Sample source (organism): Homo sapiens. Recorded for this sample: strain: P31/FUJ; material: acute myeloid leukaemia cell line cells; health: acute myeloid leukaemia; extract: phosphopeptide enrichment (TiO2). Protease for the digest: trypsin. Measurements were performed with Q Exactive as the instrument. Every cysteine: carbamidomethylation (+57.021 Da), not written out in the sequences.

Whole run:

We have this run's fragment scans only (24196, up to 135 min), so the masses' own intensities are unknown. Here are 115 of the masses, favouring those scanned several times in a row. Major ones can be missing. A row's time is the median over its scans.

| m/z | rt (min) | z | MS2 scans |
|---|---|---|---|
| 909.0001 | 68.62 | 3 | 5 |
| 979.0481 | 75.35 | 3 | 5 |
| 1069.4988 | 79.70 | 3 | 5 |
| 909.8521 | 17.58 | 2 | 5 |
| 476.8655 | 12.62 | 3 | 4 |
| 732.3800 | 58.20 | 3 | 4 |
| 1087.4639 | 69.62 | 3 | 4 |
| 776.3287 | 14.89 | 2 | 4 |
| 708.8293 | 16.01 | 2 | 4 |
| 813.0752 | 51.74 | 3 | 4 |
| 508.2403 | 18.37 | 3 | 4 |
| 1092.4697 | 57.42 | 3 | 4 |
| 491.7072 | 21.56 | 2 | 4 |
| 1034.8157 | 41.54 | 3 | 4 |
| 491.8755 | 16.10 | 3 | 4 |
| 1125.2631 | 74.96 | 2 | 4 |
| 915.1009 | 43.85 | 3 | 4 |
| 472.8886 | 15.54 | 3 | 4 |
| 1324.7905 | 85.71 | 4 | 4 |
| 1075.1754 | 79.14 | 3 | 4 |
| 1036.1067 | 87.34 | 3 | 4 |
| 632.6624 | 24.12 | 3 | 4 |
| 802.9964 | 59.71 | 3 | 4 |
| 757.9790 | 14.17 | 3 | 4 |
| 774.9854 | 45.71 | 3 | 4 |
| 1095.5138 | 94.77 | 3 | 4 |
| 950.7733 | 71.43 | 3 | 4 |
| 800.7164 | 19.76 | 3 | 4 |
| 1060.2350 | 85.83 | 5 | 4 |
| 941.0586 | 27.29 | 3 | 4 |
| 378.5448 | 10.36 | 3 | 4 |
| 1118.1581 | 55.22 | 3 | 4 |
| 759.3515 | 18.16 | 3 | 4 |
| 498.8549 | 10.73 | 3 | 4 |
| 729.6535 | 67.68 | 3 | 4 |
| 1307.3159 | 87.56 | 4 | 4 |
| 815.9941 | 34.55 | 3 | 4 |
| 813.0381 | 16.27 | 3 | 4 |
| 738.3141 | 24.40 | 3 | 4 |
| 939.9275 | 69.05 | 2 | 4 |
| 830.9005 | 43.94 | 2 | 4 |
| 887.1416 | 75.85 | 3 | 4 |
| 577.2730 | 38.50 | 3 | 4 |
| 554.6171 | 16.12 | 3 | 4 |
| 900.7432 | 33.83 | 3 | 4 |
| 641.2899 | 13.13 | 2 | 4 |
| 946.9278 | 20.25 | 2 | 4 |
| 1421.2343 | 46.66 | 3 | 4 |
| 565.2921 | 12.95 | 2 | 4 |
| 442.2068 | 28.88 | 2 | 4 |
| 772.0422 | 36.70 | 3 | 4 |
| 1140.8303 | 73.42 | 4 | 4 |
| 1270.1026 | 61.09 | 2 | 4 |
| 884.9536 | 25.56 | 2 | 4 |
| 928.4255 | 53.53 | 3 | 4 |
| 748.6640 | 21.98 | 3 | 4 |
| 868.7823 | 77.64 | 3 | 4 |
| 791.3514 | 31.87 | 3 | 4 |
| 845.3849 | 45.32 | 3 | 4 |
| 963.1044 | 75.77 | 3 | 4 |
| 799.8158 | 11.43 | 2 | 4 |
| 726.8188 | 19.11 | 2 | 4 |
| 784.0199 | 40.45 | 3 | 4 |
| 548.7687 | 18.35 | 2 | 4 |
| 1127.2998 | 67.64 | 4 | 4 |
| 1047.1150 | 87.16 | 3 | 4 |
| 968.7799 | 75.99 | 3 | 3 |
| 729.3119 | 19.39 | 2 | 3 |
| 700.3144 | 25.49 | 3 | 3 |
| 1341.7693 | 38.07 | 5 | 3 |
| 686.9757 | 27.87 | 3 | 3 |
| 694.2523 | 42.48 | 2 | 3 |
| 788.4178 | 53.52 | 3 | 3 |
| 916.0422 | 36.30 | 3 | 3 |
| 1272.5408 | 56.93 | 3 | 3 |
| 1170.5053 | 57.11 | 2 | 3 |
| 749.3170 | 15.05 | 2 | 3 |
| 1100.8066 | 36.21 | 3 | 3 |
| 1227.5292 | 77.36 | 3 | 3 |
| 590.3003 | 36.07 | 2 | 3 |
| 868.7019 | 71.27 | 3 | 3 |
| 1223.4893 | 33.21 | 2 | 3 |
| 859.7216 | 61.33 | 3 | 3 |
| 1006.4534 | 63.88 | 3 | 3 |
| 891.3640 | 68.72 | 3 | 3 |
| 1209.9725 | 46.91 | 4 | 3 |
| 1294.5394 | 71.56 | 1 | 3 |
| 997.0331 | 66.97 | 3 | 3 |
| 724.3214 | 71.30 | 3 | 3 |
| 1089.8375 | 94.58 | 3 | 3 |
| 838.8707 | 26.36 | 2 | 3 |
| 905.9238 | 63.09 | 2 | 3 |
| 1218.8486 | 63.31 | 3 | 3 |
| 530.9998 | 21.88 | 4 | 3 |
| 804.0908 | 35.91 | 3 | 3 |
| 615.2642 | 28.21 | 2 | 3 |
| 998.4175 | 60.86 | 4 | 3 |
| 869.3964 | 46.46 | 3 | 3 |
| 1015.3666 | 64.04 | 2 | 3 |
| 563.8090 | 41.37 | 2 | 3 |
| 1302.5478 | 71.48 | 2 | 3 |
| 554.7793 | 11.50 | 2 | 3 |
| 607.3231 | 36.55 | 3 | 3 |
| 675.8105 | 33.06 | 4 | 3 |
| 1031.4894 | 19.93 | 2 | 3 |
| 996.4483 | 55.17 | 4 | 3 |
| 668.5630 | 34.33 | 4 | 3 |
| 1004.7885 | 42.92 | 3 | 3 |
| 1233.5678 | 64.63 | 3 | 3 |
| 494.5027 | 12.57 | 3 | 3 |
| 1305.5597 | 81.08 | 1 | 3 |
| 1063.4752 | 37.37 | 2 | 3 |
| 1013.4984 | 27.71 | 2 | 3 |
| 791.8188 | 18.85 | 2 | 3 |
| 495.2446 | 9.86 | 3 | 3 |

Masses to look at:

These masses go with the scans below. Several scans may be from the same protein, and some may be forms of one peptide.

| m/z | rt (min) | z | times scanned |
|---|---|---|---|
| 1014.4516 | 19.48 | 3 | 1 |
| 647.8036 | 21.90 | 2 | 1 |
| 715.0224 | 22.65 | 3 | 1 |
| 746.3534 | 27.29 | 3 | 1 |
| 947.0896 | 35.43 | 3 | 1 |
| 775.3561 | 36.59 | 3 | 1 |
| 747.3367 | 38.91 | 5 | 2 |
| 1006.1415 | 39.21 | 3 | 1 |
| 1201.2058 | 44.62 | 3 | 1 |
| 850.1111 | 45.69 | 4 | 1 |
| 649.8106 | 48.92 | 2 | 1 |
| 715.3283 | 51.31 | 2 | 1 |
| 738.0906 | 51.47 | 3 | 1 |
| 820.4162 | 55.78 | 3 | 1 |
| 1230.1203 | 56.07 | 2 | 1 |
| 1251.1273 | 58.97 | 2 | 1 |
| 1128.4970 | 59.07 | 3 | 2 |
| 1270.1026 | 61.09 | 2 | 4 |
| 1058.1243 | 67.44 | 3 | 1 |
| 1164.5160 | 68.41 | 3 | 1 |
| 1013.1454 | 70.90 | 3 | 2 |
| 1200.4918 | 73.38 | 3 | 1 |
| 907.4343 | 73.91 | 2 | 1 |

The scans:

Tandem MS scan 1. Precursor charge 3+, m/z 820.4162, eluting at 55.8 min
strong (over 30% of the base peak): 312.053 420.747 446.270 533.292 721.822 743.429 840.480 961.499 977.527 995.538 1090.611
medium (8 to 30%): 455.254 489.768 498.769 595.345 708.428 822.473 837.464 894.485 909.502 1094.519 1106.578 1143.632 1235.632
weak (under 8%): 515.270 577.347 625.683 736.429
Peak assignments:
* 533.292 = y5+
* 743.429 = y7+ +PL
* 840.480 = y8+ +P
* 420.747 = y8++
* 1094.519 = y10+ +SS[Phospho]
* 595.345 = b6+
* 708.428 = b7+ +L
* 837.464 = b8+ +E
* 894.485 = b9+ +G
* 995.538 = b10+ +T
* 822.473 = y8-H2O+
* 909.502 = y9-H3PO4+
* 455.254 = y9-H3PO4++
* 498.769 = y10-H3PO4++
* 977.527 = b10-H2O+
* 1090.611 = b11-H2O+
Matches:
* TPSPLVLEGTIEQSS[Phospho]PPLSPTTK (0.98)

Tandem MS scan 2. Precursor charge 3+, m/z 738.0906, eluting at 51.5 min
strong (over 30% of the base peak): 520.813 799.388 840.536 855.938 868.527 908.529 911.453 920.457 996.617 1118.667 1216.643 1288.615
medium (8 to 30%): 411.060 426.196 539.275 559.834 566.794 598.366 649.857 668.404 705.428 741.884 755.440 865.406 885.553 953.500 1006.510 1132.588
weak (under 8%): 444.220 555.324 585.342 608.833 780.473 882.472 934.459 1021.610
Peak assignments:
* 598.366 = y5+
* 1006.510 = y9+
* 1216.643 = y11+ +PL
* 608.833 = y11++
* 555.324 = b5+
* 668.404 = b6+ +L
* 755.440 = b7+ +S
* 868.527 = b8+ +I
* 996.617 = b9+ +K
* 780.473 = y7-H3PO4+
* 908.529 = y9-H3PO4+
* 1021.610 = y10-H3PO4+
* 1118.667 = y11-H3PO4+
* 559.834 = y11-H3PO4++
* 705.428 = precursor-H3PO4+++
Matches:
* RVPTTLSIKPLGAIS[Phospho]PVLNR (0.90)

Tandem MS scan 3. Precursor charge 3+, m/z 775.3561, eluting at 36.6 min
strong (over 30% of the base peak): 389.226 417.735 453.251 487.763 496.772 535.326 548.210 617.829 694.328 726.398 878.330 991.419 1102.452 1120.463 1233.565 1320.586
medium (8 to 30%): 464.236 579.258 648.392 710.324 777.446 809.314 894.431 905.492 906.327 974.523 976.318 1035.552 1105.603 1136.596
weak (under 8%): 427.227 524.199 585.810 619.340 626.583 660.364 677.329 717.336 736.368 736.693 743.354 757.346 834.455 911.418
Peak assignments:
* 464.236 = y4+
* 579.258 = y5+ +D
* 809.314 = y7+ +DD
* 976.318 = y8+ +S[Phospho]
* 648.392 = b5+
* 777.446 = b6+ +E
* 389.226 = b6++
* 834.455 = b7+ +G
* 417.735 = b7++
* 905.492 = b8+ +A
* 453.251 = b8++
* 496.772 = b9++ +S
* 1105.603 = b10+ +L
* 617.829 = b11++ +E
* 878.330 = y8-H3PO4+
* 991.419 = y9-H3PO4+
* 1120.463 = y10-H3PO4+
* 1233.565 = y11-H3PO4+
* 1320.586 = y12-H3PO4+
* 974.523 = b9-H2O+
* 487.763 = b9-H2O++
Matches:
* RQLHLEGASLELS[Phospho]DDDTESK picked at isotope +1 (0.90)

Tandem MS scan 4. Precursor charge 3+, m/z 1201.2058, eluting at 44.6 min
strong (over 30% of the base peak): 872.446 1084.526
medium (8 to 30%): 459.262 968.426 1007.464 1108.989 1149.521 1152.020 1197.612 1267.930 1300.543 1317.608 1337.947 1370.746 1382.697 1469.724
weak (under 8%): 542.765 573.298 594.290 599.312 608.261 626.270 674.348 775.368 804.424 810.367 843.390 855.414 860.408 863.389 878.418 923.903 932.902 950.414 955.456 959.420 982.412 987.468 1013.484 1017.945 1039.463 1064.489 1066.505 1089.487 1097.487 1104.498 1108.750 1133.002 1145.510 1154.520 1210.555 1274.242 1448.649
Peak assignments:
* 459.262 = y5+
* 573.298 = y6+ +N
* 674.348 = y7+ +T
* 872.446 = y9+ +PT
* 987.468 = y10+ +D
* 1084.526 = y11+ +P
* 542.765 = y11++
* 1197.612 = y12+ +L
* 599.312 = y12++
* 1382.697 = y14+ +GQ
* 1469.724 = y15+ +S
* 878.418 = b7+
* 1007.464 = b8+ +E
* 1064.489 = b9+ +G
* 855.414 = y9-NH3+
* 1066.505 = y11-H2O+
* 860.408 = b7-H2O+
* 1448.649 = b13-H3PO4+
* 775.368 = b14-H3PO4++
* 932.902 = b17-H3PO4++
* 968.426 = b18-H3PO4++
* 1017.945 = b19-H3PO4++
* 1210.555 = b23-H3PO4++
Matches:
* YTLENKEEGS[Phospho]LSDTEADAVSGQLPDPTTNPSAGK (0.50)
* YTLENKEEGSLS[Phospho]DTEADAVSGQLPDPTTNPSAGK (0.35)
* YTLENKEEGSLSDT[Phospho]EADAVSGQLPDPTTNPSAGK (0.05)
Positional isomers that this scan does not fully resolve.

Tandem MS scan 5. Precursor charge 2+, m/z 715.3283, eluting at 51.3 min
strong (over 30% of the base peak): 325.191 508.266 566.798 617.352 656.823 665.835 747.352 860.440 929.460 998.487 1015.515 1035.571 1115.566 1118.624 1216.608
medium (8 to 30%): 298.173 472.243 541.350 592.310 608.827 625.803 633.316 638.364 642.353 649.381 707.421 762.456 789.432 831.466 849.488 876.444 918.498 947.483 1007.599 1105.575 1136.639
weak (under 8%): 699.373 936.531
Peak assignments:
* 633.316 = b5+
* 747.352 = b6+ +N
* 860.440 = b7+ +L
* 947.483 = b8+ +S
* 298.173 = y3-H3PO4+
* 472.243 = y5-H3PO4+
* 699.373 = y7-H3PO4+
* 649.381 = b6-H3PO4+
* 325.191 = b6-H3PO4++
* 762.456 = b7-H3PO4+
* 849.488 = b8-H3PO4+
* 929.460 = b8-H2O+
* 936.531 = b9-H3PO4+
* 1115.566 = b10-H2O+
* 1216.608 = b11-H3PO4+
Matches:
* RVS[Phospho]PLNLSSVT[Phospho]P (0.55)
* RVS[Phospho]PLNLSS[Phospho]VTP (0.35)
* RVS[Phospho]PLNLS[Phospho]SVTP (0.10)
Positional isomers that this scan does not fully resolve.

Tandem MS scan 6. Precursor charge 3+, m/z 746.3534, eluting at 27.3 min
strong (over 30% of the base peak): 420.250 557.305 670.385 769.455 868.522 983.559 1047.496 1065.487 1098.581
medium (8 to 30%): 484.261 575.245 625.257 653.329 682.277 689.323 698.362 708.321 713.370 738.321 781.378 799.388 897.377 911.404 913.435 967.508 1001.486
Peak assignments:
* 420.250 = y4+
* 557.305 = y5+ +H
* 670.385 = y6+ +L
* 769.455 = y7+ +V
* 868.522 = y8+ +V
* 983.559 = y9+ +D
* 1098.581 = y10+ +D
* 625.257 = b5+
* 682.277 = b6+ +G
* 897.377 = b8+ +SQ
* 799.388 = b8-H3PO4+
* 913.435 = b9-H3PO4+
Matches:
* KTS[Phospho]LDGSQNQDDVVLHVSSK (0.55)
* KT[Phospho]SLDGSQNQDDVVLHVSSK (0.40)
Positional isomers that this scan does not fully resolve.

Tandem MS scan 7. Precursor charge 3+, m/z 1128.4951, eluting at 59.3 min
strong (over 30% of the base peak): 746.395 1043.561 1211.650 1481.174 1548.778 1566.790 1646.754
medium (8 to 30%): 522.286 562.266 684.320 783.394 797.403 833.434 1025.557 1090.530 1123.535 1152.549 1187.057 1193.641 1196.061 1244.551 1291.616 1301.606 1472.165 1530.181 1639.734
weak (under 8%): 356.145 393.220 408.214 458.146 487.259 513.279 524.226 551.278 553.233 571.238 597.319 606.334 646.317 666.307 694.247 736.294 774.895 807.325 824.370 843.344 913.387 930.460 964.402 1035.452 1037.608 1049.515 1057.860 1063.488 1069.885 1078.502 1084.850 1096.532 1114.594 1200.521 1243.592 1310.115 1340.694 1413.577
Peak assignments:
* 393.220 = y3+ +AFR
* 746.395 = y6+ +PQQ
* 913.387 = y7+ +S[Phospho]
* 1123.535 = y9+ +PL
* 562.266 = y9++
* 1291.616 = y11+ +PA
* 646.317 = y11++
* 1646.754 = y14+ +PEE
* 1301.606 = y23++
* 408.214 = y7-H3PO4++
* 1025.557 = y9-H3PO4+
* 513.279 = y9-H3PO4++
* 1193.641 = y11-H3PO4+
* 597.319 = y11-H3PO4++
* 1548.778 = y14-H3PO4+
* 774.895 = y14-H3PO4++
* 1152.549 = y21-H3PO4++
* 1196.061 = y22-H3PO4++
* 1310.115 = y24-H3PO4++
* 1530.181 = y28-H3PO4++
* 684.320 = b7-H3PO4+
* 797.403 = b8-H3PO4+
* 964.402 = b9-H2O+
* 1639.734 = b16-H3PO4+
* 1187.057 = b23-H3PO4++
* 356.145 = int PEE
Matches:
* LLGS[Phospho]SEDLSSDSESHLPEEPAPLS[Phospho]PQQAFR (0.50)
* LLGSS[Phospho]EDLSSDSESHLPEEPAPLS[Phospho]PQQAFR (0.35)
Positional isomers that this scan does not fully resolve.

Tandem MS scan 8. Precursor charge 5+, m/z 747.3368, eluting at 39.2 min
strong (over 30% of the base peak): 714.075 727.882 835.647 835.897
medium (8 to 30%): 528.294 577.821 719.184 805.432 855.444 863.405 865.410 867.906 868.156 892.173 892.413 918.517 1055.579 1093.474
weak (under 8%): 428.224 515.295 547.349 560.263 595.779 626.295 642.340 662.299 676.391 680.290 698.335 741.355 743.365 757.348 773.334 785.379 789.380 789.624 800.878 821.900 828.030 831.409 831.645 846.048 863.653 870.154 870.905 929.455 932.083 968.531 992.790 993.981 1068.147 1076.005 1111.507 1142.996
Peak assignments:
* 547.349 = y5+
* 676.391 = y6+ +E
* 805.432 = y7+ +E
* 918.517 = y8+ +L
* 1055.579 = y9+ +H
* 528.294 = y9++
* 577.821 = y10++ +V
* 642.340 = y11++ +E
* 743.365 = y13++ +SD
* 800.878 = y14++ +D
* 865.410 = y15++ +E
* 929.455 = y16++ +K
* 993.981 = y17++ +E
Matches:
* S[Phospho]PEGEQEDRPGLHAYEKEDSDEVHLEELSLSK (0.85)

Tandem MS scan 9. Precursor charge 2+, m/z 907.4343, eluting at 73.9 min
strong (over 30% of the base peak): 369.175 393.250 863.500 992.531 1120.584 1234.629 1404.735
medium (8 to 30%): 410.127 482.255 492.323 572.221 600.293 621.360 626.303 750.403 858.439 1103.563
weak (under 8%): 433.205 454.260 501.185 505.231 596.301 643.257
Peak assignments:
* 393.250 = y3+ +FVK
* 492.323 = y4+ +V
* 621.360 = y5+ +E
* 750.403 = y6+ +E
* 992.531 = y8+ +EL
* 1120.584 = y9+ +Q
* 1234.629 = y10+ +N
* 1404.735 = y12+ +GL
* 410.127 = b3+ +S[Phospho]LE
* 1103.563 = y9-NH3+
* 369.175 = b4-H3PO4+
* 482.255 = b5-H3PO4+
* 596.301 = b6-H3PO4+
* 858.439 = precursor-H3PO4++
* 505.231 = int EEVF
Matches:
* S[Phospho]LEGLNQELEEVFVK (0.99)

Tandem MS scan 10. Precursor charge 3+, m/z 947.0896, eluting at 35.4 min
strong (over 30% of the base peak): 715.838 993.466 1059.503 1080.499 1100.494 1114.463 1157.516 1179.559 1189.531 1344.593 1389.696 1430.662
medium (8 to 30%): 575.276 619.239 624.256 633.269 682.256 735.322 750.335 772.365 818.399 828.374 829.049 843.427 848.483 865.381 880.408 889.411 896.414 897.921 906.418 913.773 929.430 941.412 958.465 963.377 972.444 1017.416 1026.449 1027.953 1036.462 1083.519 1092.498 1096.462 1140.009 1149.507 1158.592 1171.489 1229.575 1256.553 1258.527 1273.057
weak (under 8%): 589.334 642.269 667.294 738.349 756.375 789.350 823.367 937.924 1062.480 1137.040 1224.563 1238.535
Peak assignments:
* 738.349 = y8+
* 896.414 = y10+ +SA
* 993.466 = y11+ +P
* 1080.499 = y12+ +S
* 1179.559 = y13+ +V
* 1389.696 = y15+ +PL
* 1224.563 = y26++
* 682.256 = b13++
* 972.444 = b19++
* 1062.480 = y12-H2O+
* 1137.040 = y24-NH3++
* 865.381 = b9-H3PO4+
* 633.269 = b13-H3PO4++
* 1238.535 = b25-H2O++
* 941.412 = precursor-NH3+++
Matches:
* S[Phospho]HSTGGLQDTGNQSPLVSPSAMSSSAAGK (0.55)
* SHS[Phospho]TGGLQDTGNQSPLVSPSAMSSSAAGK (0.15)
* SHST[Phospho]GGLQDTGNQSPLVSPSAMSSSAAGK (0.10)
* SHSTGGLQDTGNQS[Phospho]PLVSPSAMSSSAAGK (0.05)
Positional isomers that this scan does not fully resolve.

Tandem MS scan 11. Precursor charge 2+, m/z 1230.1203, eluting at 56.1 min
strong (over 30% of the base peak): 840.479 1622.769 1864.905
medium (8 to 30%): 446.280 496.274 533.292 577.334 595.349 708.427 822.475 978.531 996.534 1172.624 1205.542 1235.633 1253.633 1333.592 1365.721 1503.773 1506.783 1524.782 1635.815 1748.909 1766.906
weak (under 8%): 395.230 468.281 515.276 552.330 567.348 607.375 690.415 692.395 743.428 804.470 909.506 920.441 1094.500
Same neutral mass as scan 1, in a different charge state and at about the same time. Recurring here: scan 1's b6+, b7+, y5+, y7+, y8+ and y10+.
Peak assignments:
* 533.292 = y5+
* 743.428 = y7+ +PL
* 840.479 = y8+ +P
* 1094.500 = y10+ +SS[Phospho]
* 1622.769 = y15+
* 1864.905 = y17+ +LE
* 496.274 = b5+
* 595.349 = b6+ +V
* 708.427 = b7+ +L
* 1365.721 = b13+
* 515.276 = y5-H2O+
* 822.475 = y8-H2O+
* 909.506 = y9-H3PO4+
* 996.534 = y10-H3PO4+
* 1205.542 = y11-NH3+
* 1253.633 = y12-H3PO4+
* 1333.592 = y12-H2O+
* 1524.782 = y15-H3PO4+
* 1766.906 = y17-H3PO4+
* 577.334 = b6-H2O+
* 690.415 = b7-H2O+
* 468.281 = a5+
* 567.348 = a6+
* 395.230 = int PSPL
* 607.375 = int PSPLVL
Matches:
* TPSPLVLEGTIEQSS[Phospho]PPLSPTTK (0.85)

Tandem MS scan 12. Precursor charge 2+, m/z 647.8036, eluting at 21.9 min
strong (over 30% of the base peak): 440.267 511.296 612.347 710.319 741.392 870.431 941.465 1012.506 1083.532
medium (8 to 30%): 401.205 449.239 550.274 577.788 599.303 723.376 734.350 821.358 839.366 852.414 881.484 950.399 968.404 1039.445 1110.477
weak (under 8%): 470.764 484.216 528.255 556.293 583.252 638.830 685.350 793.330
Peak assignments:
* 710.319 = y6+
* 839.366 = y7+ +E
* 968.404 = y8+ +E
* 1039.445 = y9+ +A
* 1110.477 = y10+ +A
* 511.296 = y5-H3PO4+
* 612.347 = y6-H3PO4+
* 741.392 = y7-H3PO4+
* 821.358 = y7-H2O+
* 870.431 = y8-H3PO4+
* 950.399 = y8-H2O+
* 941.465 = y9-H3PO4+
* 1012.506 = y10-H3PO4+
* 1083.532 = y11-H3PO4+
Matches:
* LAAAEETAVS[Phospho]PR (0.99)

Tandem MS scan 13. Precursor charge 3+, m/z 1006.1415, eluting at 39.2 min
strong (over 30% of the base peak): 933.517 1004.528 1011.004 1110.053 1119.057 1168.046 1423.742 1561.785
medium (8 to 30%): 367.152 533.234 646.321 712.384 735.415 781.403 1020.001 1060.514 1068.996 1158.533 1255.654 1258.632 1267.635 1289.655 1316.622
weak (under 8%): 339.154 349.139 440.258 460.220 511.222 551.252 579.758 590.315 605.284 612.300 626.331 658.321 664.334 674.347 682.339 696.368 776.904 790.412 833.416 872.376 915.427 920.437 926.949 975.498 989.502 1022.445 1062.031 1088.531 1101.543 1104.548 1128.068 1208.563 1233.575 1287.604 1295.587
Peak assignments:
* 440.258 = y4+
* 735.415 = y7+ +PPT
* 933.517 = y9+ +PT
* 1255.654 = y13+
* 1423.742 = y15+ +PA
* 1068.996 = y21++
* 1168.046 = y23++ +PT
* 1316.622 = y26++ +PSI
* 682.339 = b7+
* 1020.001 = y21-H3PO4++
* 1119.057 = y23-H3PO4++
* 1267.635 = y26-H3PO4++
* 664.334 = b7-H2O+
* 460.220 = int PAYQ
* 658.321 = int PTPAYQ
Matches:
* EPSAPSIPTPAYQSS[Phospho]PAGGHAPTPPTPAPR (0.70)
* EPSAPSIPTPAYQS[Phospho]SPAGGHAPTPPTPAPR (0.15)
Positional isomers that this scan does not fully resolve.

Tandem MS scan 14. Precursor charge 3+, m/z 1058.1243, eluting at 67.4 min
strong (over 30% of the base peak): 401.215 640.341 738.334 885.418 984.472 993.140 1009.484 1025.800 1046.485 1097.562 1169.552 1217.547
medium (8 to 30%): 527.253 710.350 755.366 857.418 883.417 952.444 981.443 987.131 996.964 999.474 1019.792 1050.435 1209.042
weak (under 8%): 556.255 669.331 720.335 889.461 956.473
Peak assignments:
* 401.215 = y3+ +PER
* 738.334 = b7+
* 885.418 = b8+ +F
* 984.472 = b9+ +V
* 1097.562 = b10+ +L
* 527.253 = y5-H3PO4+
* 640.341 = y6-H3PO4+
* 755.366 = y7-H3PO4+
* 883.417 = y8-H3PO4+
* 1050.435 = y9-H3PO4+
* 720.335 = b7-H2O+
* 1209.042 = b22-H2O++
* 710.350 = a7+
* 857.418 = a8+
Matches:
* DSLLDGHFVLATLSDTDSHS[Phospho]QDLGS[Phospho]PER (0.55)
* DSLLDGHFVLATLSDTDS[Phospho]HSQDLGS[Phospho]PER (0.15)
* DSLLDGHFVLATLS[Phospho]DTDSHSQDLGS[Phospho]PER (0.10)
* DSLLDGHFVLATLSDT[Phospho]DSHSQDLGS[Phospho]PER (0.05)
Positional isomers that this scan does not fully resolve.

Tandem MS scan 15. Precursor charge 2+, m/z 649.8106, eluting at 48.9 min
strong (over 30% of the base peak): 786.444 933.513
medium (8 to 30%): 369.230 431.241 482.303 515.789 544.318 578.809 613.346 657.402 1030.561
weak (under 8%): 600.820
Peak assignments:
* 544.318 = y4+
* 657.402 = y5+ +L
* 786.444 = y6+ +E
* 933.513 = y7+ +F
* 1030.561 = y8+ +P
* 515.789 = y8++
* 600.820 = precursor-H3PO4++
Matches:
* ST[Phospho]PFELIQQR (0.65)
* S[Phospho]TPFELIQQR (0.30)
Positional isomers that this scan does not fully resolve.

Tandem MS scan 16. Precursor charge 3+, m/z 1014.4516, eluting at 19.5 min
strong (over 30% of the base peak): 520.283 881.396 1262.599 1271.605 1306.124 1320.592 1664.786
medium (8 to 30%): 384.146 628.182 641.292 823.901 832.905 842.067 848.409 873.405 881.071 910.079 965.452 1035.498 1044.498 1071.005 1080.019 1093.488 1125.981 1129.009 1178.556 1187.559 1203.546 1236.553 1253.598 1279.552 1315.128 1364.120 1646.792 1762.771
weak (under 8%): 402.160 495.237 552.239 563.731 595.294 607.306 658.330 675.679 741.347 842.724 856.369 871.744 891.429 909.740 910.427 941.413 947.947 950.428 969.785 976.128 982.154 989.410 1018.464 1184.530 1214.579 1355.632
Peak assignments:
* 520.283 = y4+
* 607.306 = y5+ +S
* 989.410 = y8+ +S[Phospho]QS
* 563.731 = y9++ +H
* 1762.771 = y16+
* 950.428 = y17++ +H
* 1093.488 = y20++ +GTQ
* 1129.009 = y21++ +A
* 1236.553 = y23++ +SQ
* 1320.592 = y25++ +PA
* 1364.120 = y26++ +S
* 909.740 = y26+++
* 402.160 = b4+
* 856.369 = b9+
* 1279.552 = b13+
* 891.429 = y8-H3PO4+
* 1271.605 = y12-H3PO4+
* 1664.786 = y16-H3PO4+
* 832.905 = y16-H3PO4++
* 941.413 = y17-H2O++
* 965.452 = y18-H3PO4++
* 1044.498 = y20-H3PO4++
* 1080.019 = y21-H3PO4++
* 1184.530 = y22-NH3++
* 1187.559 = y23-H3PO4++
* 1315.128 = y26-H3PO4++
* 384.146 = b4-H2O+
* 552.239 = b6-H2O+
* 1018.464 = b21-NH3++
* 910.079 = y26+++ 13C
Matches:
* EGQSPASQAGTQHPPAQATAHS[Phospho]QSSPEFK (0.40)
* EGQSPASQAGTQHPPAQATAHSQS[Phospho]SPEFK (0.25)
* EGQSPASQAGTQHPPAQATAHSQSS[Phospho]PEFK (0.20)
Positional isomers that this scan does not fully resolve.

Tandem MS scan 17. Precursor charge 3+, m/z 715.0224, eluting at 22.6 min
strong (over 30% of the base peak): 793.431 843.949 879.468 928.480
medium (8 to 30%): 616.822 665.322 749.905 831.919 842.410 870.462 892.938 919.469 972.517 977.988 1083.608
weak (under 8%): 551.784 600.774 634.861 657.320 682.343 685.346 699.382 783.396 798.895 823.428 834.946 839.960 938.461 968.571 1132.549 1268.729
Peak assignments:
* 823.428 = y7+
* 938.461 = y8+ +D
* 798.895 = y14++
* 842.410 = y15++ +S
* 892.938 = y16++ +T
* 977.988 = y18++ +VA
* 968.571 = y9-H3PO4+
* 1083.608 = y10-H3PO4+
* 1268.729 = y12-H3PO4+
* 634.861 = y12-H3PO4++
* 699.382 = y13-H3PO4++
* 749.905 = y14-H3PO4++
* 793.431 = y15-H3PO4++
* 843.949 = y16-H3PO4++
* 879.468 = y17-H3PO4++
* 972.517 = y19-H3PO4++
Matches:
* TSVATSTEGKDKDVTLS[Phospho]PVK (0.85)
* TSVATSTEGKDKDVT[Phospho]LSPVK (0.15)
Positional isomers that this scan does not fully resolve.

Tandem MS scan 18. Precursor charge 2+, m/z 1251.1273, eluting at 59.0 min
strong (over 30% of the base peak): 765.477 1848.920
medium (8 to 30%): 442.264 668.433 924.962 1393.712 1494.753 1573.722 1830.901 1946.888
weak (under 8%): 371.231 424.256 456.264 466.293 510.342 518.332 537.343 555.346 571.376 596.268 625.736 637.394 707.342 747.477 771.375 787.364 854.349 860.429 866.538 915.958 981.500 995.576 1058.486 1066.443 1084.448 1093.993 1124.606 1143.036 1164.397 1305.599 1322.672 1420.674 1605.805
Peak assignments:
* 571.376 = y5+
* 668.433 = y6+ +P
* 765.477 = y7+ +P
* 866.538 = y8+ +T
* 995.576 = y9+ +E
* 1124.606 = y10+ +E
* 1420.674 = y12+ +S[Phospho]E
* 1946.888 = y17+
* 371.231 = b4+
* 442.264 = b5+ +A
* 555.346 = b6+ +L
* 747.477 = y7-H2O+
* 1322.672 = y12-H3PO4+
* 1393.712 = y13-H3PO4+
* 1494.753 = y14-H3PO4+
* 1848.920 = y17-H3PO4+
* 924.962 = y17-H3PO4++
* 981.500 = y18-H3PO4++
* 424.256 = b5-H2O+
* 537.343 = b6-H2O+
* 518.332 = int PPPLL
Matches:
* ASLVALPEQTAS[Phospho]EEETPPPLLTK (0.98)

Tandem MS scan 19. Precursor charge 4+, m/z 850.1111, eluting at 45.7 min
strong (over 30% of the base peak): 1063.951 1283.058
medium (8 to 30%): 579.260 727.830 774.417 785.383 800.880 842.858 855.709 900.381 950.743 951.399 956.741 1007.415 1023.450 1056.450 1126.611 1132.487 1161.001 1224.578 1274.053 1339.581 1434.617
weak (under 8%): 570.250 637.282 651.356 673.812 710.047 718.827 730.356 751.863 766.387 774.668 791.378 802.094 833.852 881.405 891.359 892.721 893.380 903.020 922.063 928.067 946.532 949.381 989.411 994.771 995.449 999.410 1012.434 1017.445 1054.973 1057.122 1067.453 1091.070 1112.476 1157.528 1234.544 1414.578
Peak assignments: none
Matches: no confident match

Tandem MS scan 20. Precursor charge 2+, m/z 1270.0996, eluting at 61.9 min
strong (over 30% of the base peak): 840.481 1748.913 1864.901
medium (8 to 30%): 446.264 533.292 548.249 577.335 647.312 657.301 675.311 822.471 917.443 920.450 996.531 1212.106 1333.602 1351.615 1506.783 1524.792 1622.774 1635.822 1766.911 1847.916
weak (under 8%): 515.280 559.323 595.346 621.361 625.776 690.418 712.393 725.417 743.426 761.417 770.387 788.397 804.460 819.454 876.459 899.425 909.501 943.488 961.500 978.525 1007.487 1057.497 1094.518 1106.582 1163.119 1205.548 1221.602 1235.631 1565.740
Against scan 1, the neutral mass is about 79.96 Da heavier. Recurring here: that scan's y5+, y7+, y8+ and y10+. Shifted by that mass: scan 1's b6+ to 675.311, b7+ to 788.397.
Peak assignments:
* 446.264 = y4+
* 533.292 = y5+ +S
* 743.426 = y7+ +PL
* 840.481 = y8+ +P
* 1007.487 = y9+ +S[Phospho]
* 1094.518 = y10+ +S
* 1351.615 = y12+ +EQ
* 1565.740 = y14+ +TI
* 1622.774 = y15+ +G
* 1864.901 = y17+ +LE
* 675.311 = b6+
* 788.397 = b7+ +L
* 917.443 = b8+ +E
* 515.280 = y5-H2O+
* 725.417 = y7-H2O+
* 822.471 = y8-H2O+
* 909.501 = y9-H3PO4+
* 996.531 = y10-H3PO4+
* 1205.548 = y11-NH3+
* 1333.602 = y12-H2O+
* 1524.792 = y15-H3PO4+
* 1766.911 = y17-H3PO4+
* 577.335 = b6-H3PO4+
* 657.301 = b6-H2O+
* 690.418 = b7-H3PO4+
* 770.387 = b7-H2O+
* 819.454 = b8-H3PO4+
* 899.425 = b8-H2O+
* 1057.497 = b10-H2O+
Matches:
* TPS[Phospho]PLVLEGTIEQSS[Phospho]PPLSPTTK (0.80)
* T[Phospho]PSPLVLEGTIEQSS[Phospho]PPLSPTTK (0.15)
Positional isomers that this scan does not fully resolve.

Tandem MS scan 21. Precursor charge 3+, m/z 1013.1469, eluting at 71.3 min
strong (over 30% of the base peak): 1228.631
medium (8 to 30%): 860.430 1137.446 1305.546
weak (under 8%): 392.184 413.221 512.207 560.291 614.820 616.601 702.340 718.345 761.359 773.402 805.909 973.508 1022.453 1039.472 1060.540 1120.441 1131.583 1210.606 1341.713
Peak assignments:
* 773.402 = y7+
* 860.430 = y8+ +S
* 973.508 = y9+ +L
* 1060.540 = y10+ +S
* 1131.583 = y11+ +A
* 1228.631 = y12+ +P
* 614.820 = y12++
* 1341.713 = y13+ +L
* 1137.446 = b10+
* 1305.546 = b12+ +PA
* 1210.606 = y12-H2O+
* 512.207 = b5-H3PO4+
* 1039.472 = b10-H3PO4+
* 413.221 = int PAPF
* 560.291 = int PAPFF
Matches:
* NQGET[Phospho]PTTEVPAPFFLPASLSANNTPTR (0.60)
* NQGETPTT[Phospho]EVPAPFFLPASLSANNTPTR (0.15)
* NQGETPT[Phospho]TEVPAPFFLPASLSANNTPTR (0.10)
Positional isomers that this scan does not fully resolve.

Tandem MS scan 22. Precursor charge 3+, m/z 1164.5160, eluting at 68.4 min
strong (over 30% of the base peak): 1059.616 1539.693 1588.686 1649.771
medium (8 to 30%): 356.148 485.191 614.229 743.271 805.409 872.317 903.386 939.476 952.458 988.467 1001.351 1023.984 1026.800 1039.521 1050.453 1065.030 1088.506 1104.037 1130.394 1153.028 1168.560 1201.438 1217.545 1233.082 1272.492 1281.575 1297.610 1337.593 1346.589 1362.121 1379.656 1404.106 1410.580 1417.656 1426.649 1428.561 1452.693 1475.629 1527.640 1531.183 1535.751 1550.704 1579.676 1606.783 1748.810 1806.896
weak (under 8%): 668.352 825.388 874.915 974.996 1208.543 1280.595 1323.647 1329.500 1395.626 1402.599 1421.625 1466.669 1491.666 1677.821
Peak assignments:
* 903.386 = y7+
* 1050.453 = y8+ +F
* 1421.625 = y11+ +EEL
* 1748.810 = y14+ +VVE
* 874.915 = y14++
* 988.467 = y17++ +AGV
* 1023.984 = y18++ +A
* 1088.506 = y19++ +E
* 1153.028 = y20++ +E
* 1217.545 = y21++ +E
* 1346.589 = y23++ +EE
* 1475.629 = y25++ +EE
* 1588.686 = y27++ +PE
* 1491.666 = b26++
* 668.352 = y6-H3PO4+
* 805.409 = y7-H3PO4+
* 952.458 = y8-H3PO4+
* 1323.647 = y11-H3PO4+
* 1452.693 = y12-H3PO4+
* 1806.896 = y16-H3PO4+
* 939.476 = y17-H3PO4++
* 974.996 = y18-H3PO4++
* 1039.521 = y19-H3PO4++
* 1104.037 = y20-H3PO4++
* 1168.560 = y21-H3PO4++
* 1208.543 = y21-H2O++
* 1233.082 = y22-H3PO4++
* 1297.610 = y23-H3PO4++
* 1337.593 = y23-H2O++
* 1362.121 = y24-H3PO4++
* 1402.599 = y24-NH3++
* 1426.649 = y25-H3PO4++
* 1539.693 = y27-H3PO4++
* 1579.676 = y27-H2O++
* 356.148 = int PEE
* 485.191 = int PEEE
* 614.229 = int PEEEE
* 743.271 = int PEEEEE
Matches:
* TTIPEEEEEEEEAAGVVVEEELFHQQGT[Phospho]PR (0.99)

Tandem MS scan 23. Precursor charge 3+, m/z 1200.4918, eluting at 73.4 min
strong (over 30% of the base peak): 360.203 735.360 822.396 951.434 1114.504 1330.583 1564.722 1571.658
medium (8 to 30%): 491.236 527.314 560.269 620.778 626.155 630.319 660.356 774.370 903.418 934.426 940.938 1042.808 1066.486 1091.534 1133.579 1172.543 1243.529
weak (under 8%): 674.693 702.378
Peak assignments:
* 360.203 = y4+
* 491.236 = y5+ +M
* 735.360 = y7+ +PF
* 822.396 = y8+ +S
* 951.434 = y9+ +E
* 1114.504 = y10+ +Y
* 1243.529 = y11+ +E
* 1330.583 = y12+ +S
* 702.378 = b6+
* 934.426 = y9-NH3+
* 1571.658 = y15-H3PO4+
* 560.269 = int PSFID
Matches:
* EKPSFIDLETFNAGS[Phospho]DVGS[Phospho]DSEYESPFMGGAR (0.25)
* EKPS[Phospho]FIDLETFNAGSDVGS[Phospho]DSEYESPFMGGAR (0.25)
* EKPSFIDLET[Phospho]FNAGSDVGS[Phospho]DSEYESPFMGGAR (0.25)
Positional isomers that this scan does not fully resolve.

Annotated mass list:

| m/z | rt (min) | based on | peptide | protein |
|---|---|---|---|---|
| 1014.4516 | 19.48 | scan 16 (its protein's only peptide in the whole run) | EGQSPASQAGTQHPPAQATAHS[Phospho]QSSPEFK (site uncertain) | RIN3 (rests on one peptide) |
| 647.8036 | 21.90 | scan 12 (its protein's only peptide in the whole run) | LAAAEETAVS[Phospho]PR | PAXX (rests on one peptide) |
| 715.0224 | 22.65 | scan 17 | TSVATSTEGKDKDVTLS[Phospho]PVK (site uncertain) | BOD1L1 |
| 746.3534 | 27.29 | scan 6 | KTS[Phospho]LDGSQNQDDVVLHVSSK (site uncertain) | NAV3 |
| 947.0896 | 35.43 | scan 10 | S[Phospho]HSTGGLQDTGNQSPLVSPSAMSSSAAGK (site uncertain) | NAV3 |
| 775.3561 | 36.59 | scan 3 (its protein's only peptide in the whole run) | RQLHLEGASLELS[Phospho]DDDTESK picked at isotope +1 | MYH10 (rests on one peptide) |
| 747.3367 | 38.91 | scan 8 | S[Phospho]PEGEQEDRPGLHAYEKEDSDEVHLEELSLSK | LSP1 |
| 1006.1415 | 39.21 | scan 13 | EPSAPSIPTPAYQSS[Phospho]PAGGHAPTPPTPAPR (site uncertain) | PDCD6IP |
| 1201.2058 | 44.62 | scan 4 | YTLENKEEGS[Phospho]LSDTEADAVSGQLPDPTTNPSAGK (site uncertain) | LRRC47 |
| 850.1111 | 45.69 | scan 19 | unknown | - |
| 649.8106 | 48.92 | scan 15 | ST[Phospho]PFELIQQR (site uncertain) | PTPN22 |
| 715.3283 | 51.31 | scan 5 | RVS[Phospho]PLNLSSVT[Phospho]P (site uncertain) | CDC23 |
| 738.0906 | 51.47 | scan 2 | RVPTTLSIKPLGAIS[Phospho]PVLNR | PDZD8 |
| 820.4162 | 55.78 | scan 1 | TPSPLVLEGTIEQSS[Phospho]PPLSPTTK | LSP1 |
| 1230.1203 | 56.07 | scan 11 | TPSPLVLEGTIEQSS[Phospho]PPLSPTTK | LSP1 |
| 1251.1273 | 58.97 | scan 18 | ASLVALPEQTAS[Phospho]EEETPPPLLTK | ACIN1 |
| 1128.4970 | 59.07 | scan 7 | LLGS[Phospho]SEDLSSDSESHLPEEPAPLS[Phospho]PQQAFR (site uncertain) | TBC1D1 |
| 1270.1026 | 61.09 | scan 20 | TPS[Phospho]PLVLEGTIEQSS[Phospho]PPLSPTTK (site uncertain) | LSP1 |
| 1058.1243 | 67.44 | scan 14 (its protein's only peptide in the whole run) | DSLLDGHFVLATLSDTDSHS[Phospho]QDLGS[Phospho]PER (site uncertain) | RAD9A (rests on one peptide) |
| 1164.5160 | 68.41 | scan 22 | TTIPEEEEEEEEAAGVVVEEELFHQQGT[Phospho]PR | LMNB1 |
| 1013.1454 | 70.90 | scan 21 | NQGET[Phospho]PTTEVPAPFFLPASLSANNTPTR (site uncertain) | CDC23 |
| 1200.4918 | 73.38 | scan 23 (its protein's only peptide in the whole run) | EKPSFIDLETFNAGS[Phospho]DVGS[Phospho]DSEYESPFMGGAR (only a guess) | SLC39A3, if the peptide is right (rests on one peptide) |
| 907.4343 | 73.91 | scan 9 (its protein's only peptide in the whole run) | S[Phospho]LEGLNQELEEVFVK | FAM117A (rests on one peptide) |

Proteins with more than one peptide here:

- Scans 1, 8, 11 and 20: 2 peptides of Lymphocyte-specific protein 1 (LSP1, P33241). These scans cover residues 111-142 and 175-197 of its 339 residues.
- Scans 5 and 21: 2 peptides of Cell division cycle protein 23 homolog (CDC23, Q9UJX2). These scans cover residues 558-597 of its 597 residues.
- Scans 6 and 10: 2 peptides of Neuron navigator 3 (NAV3, Q8IVL0). These scans cover residues 1111-1130 and 1446-1474 of its 2385 residues.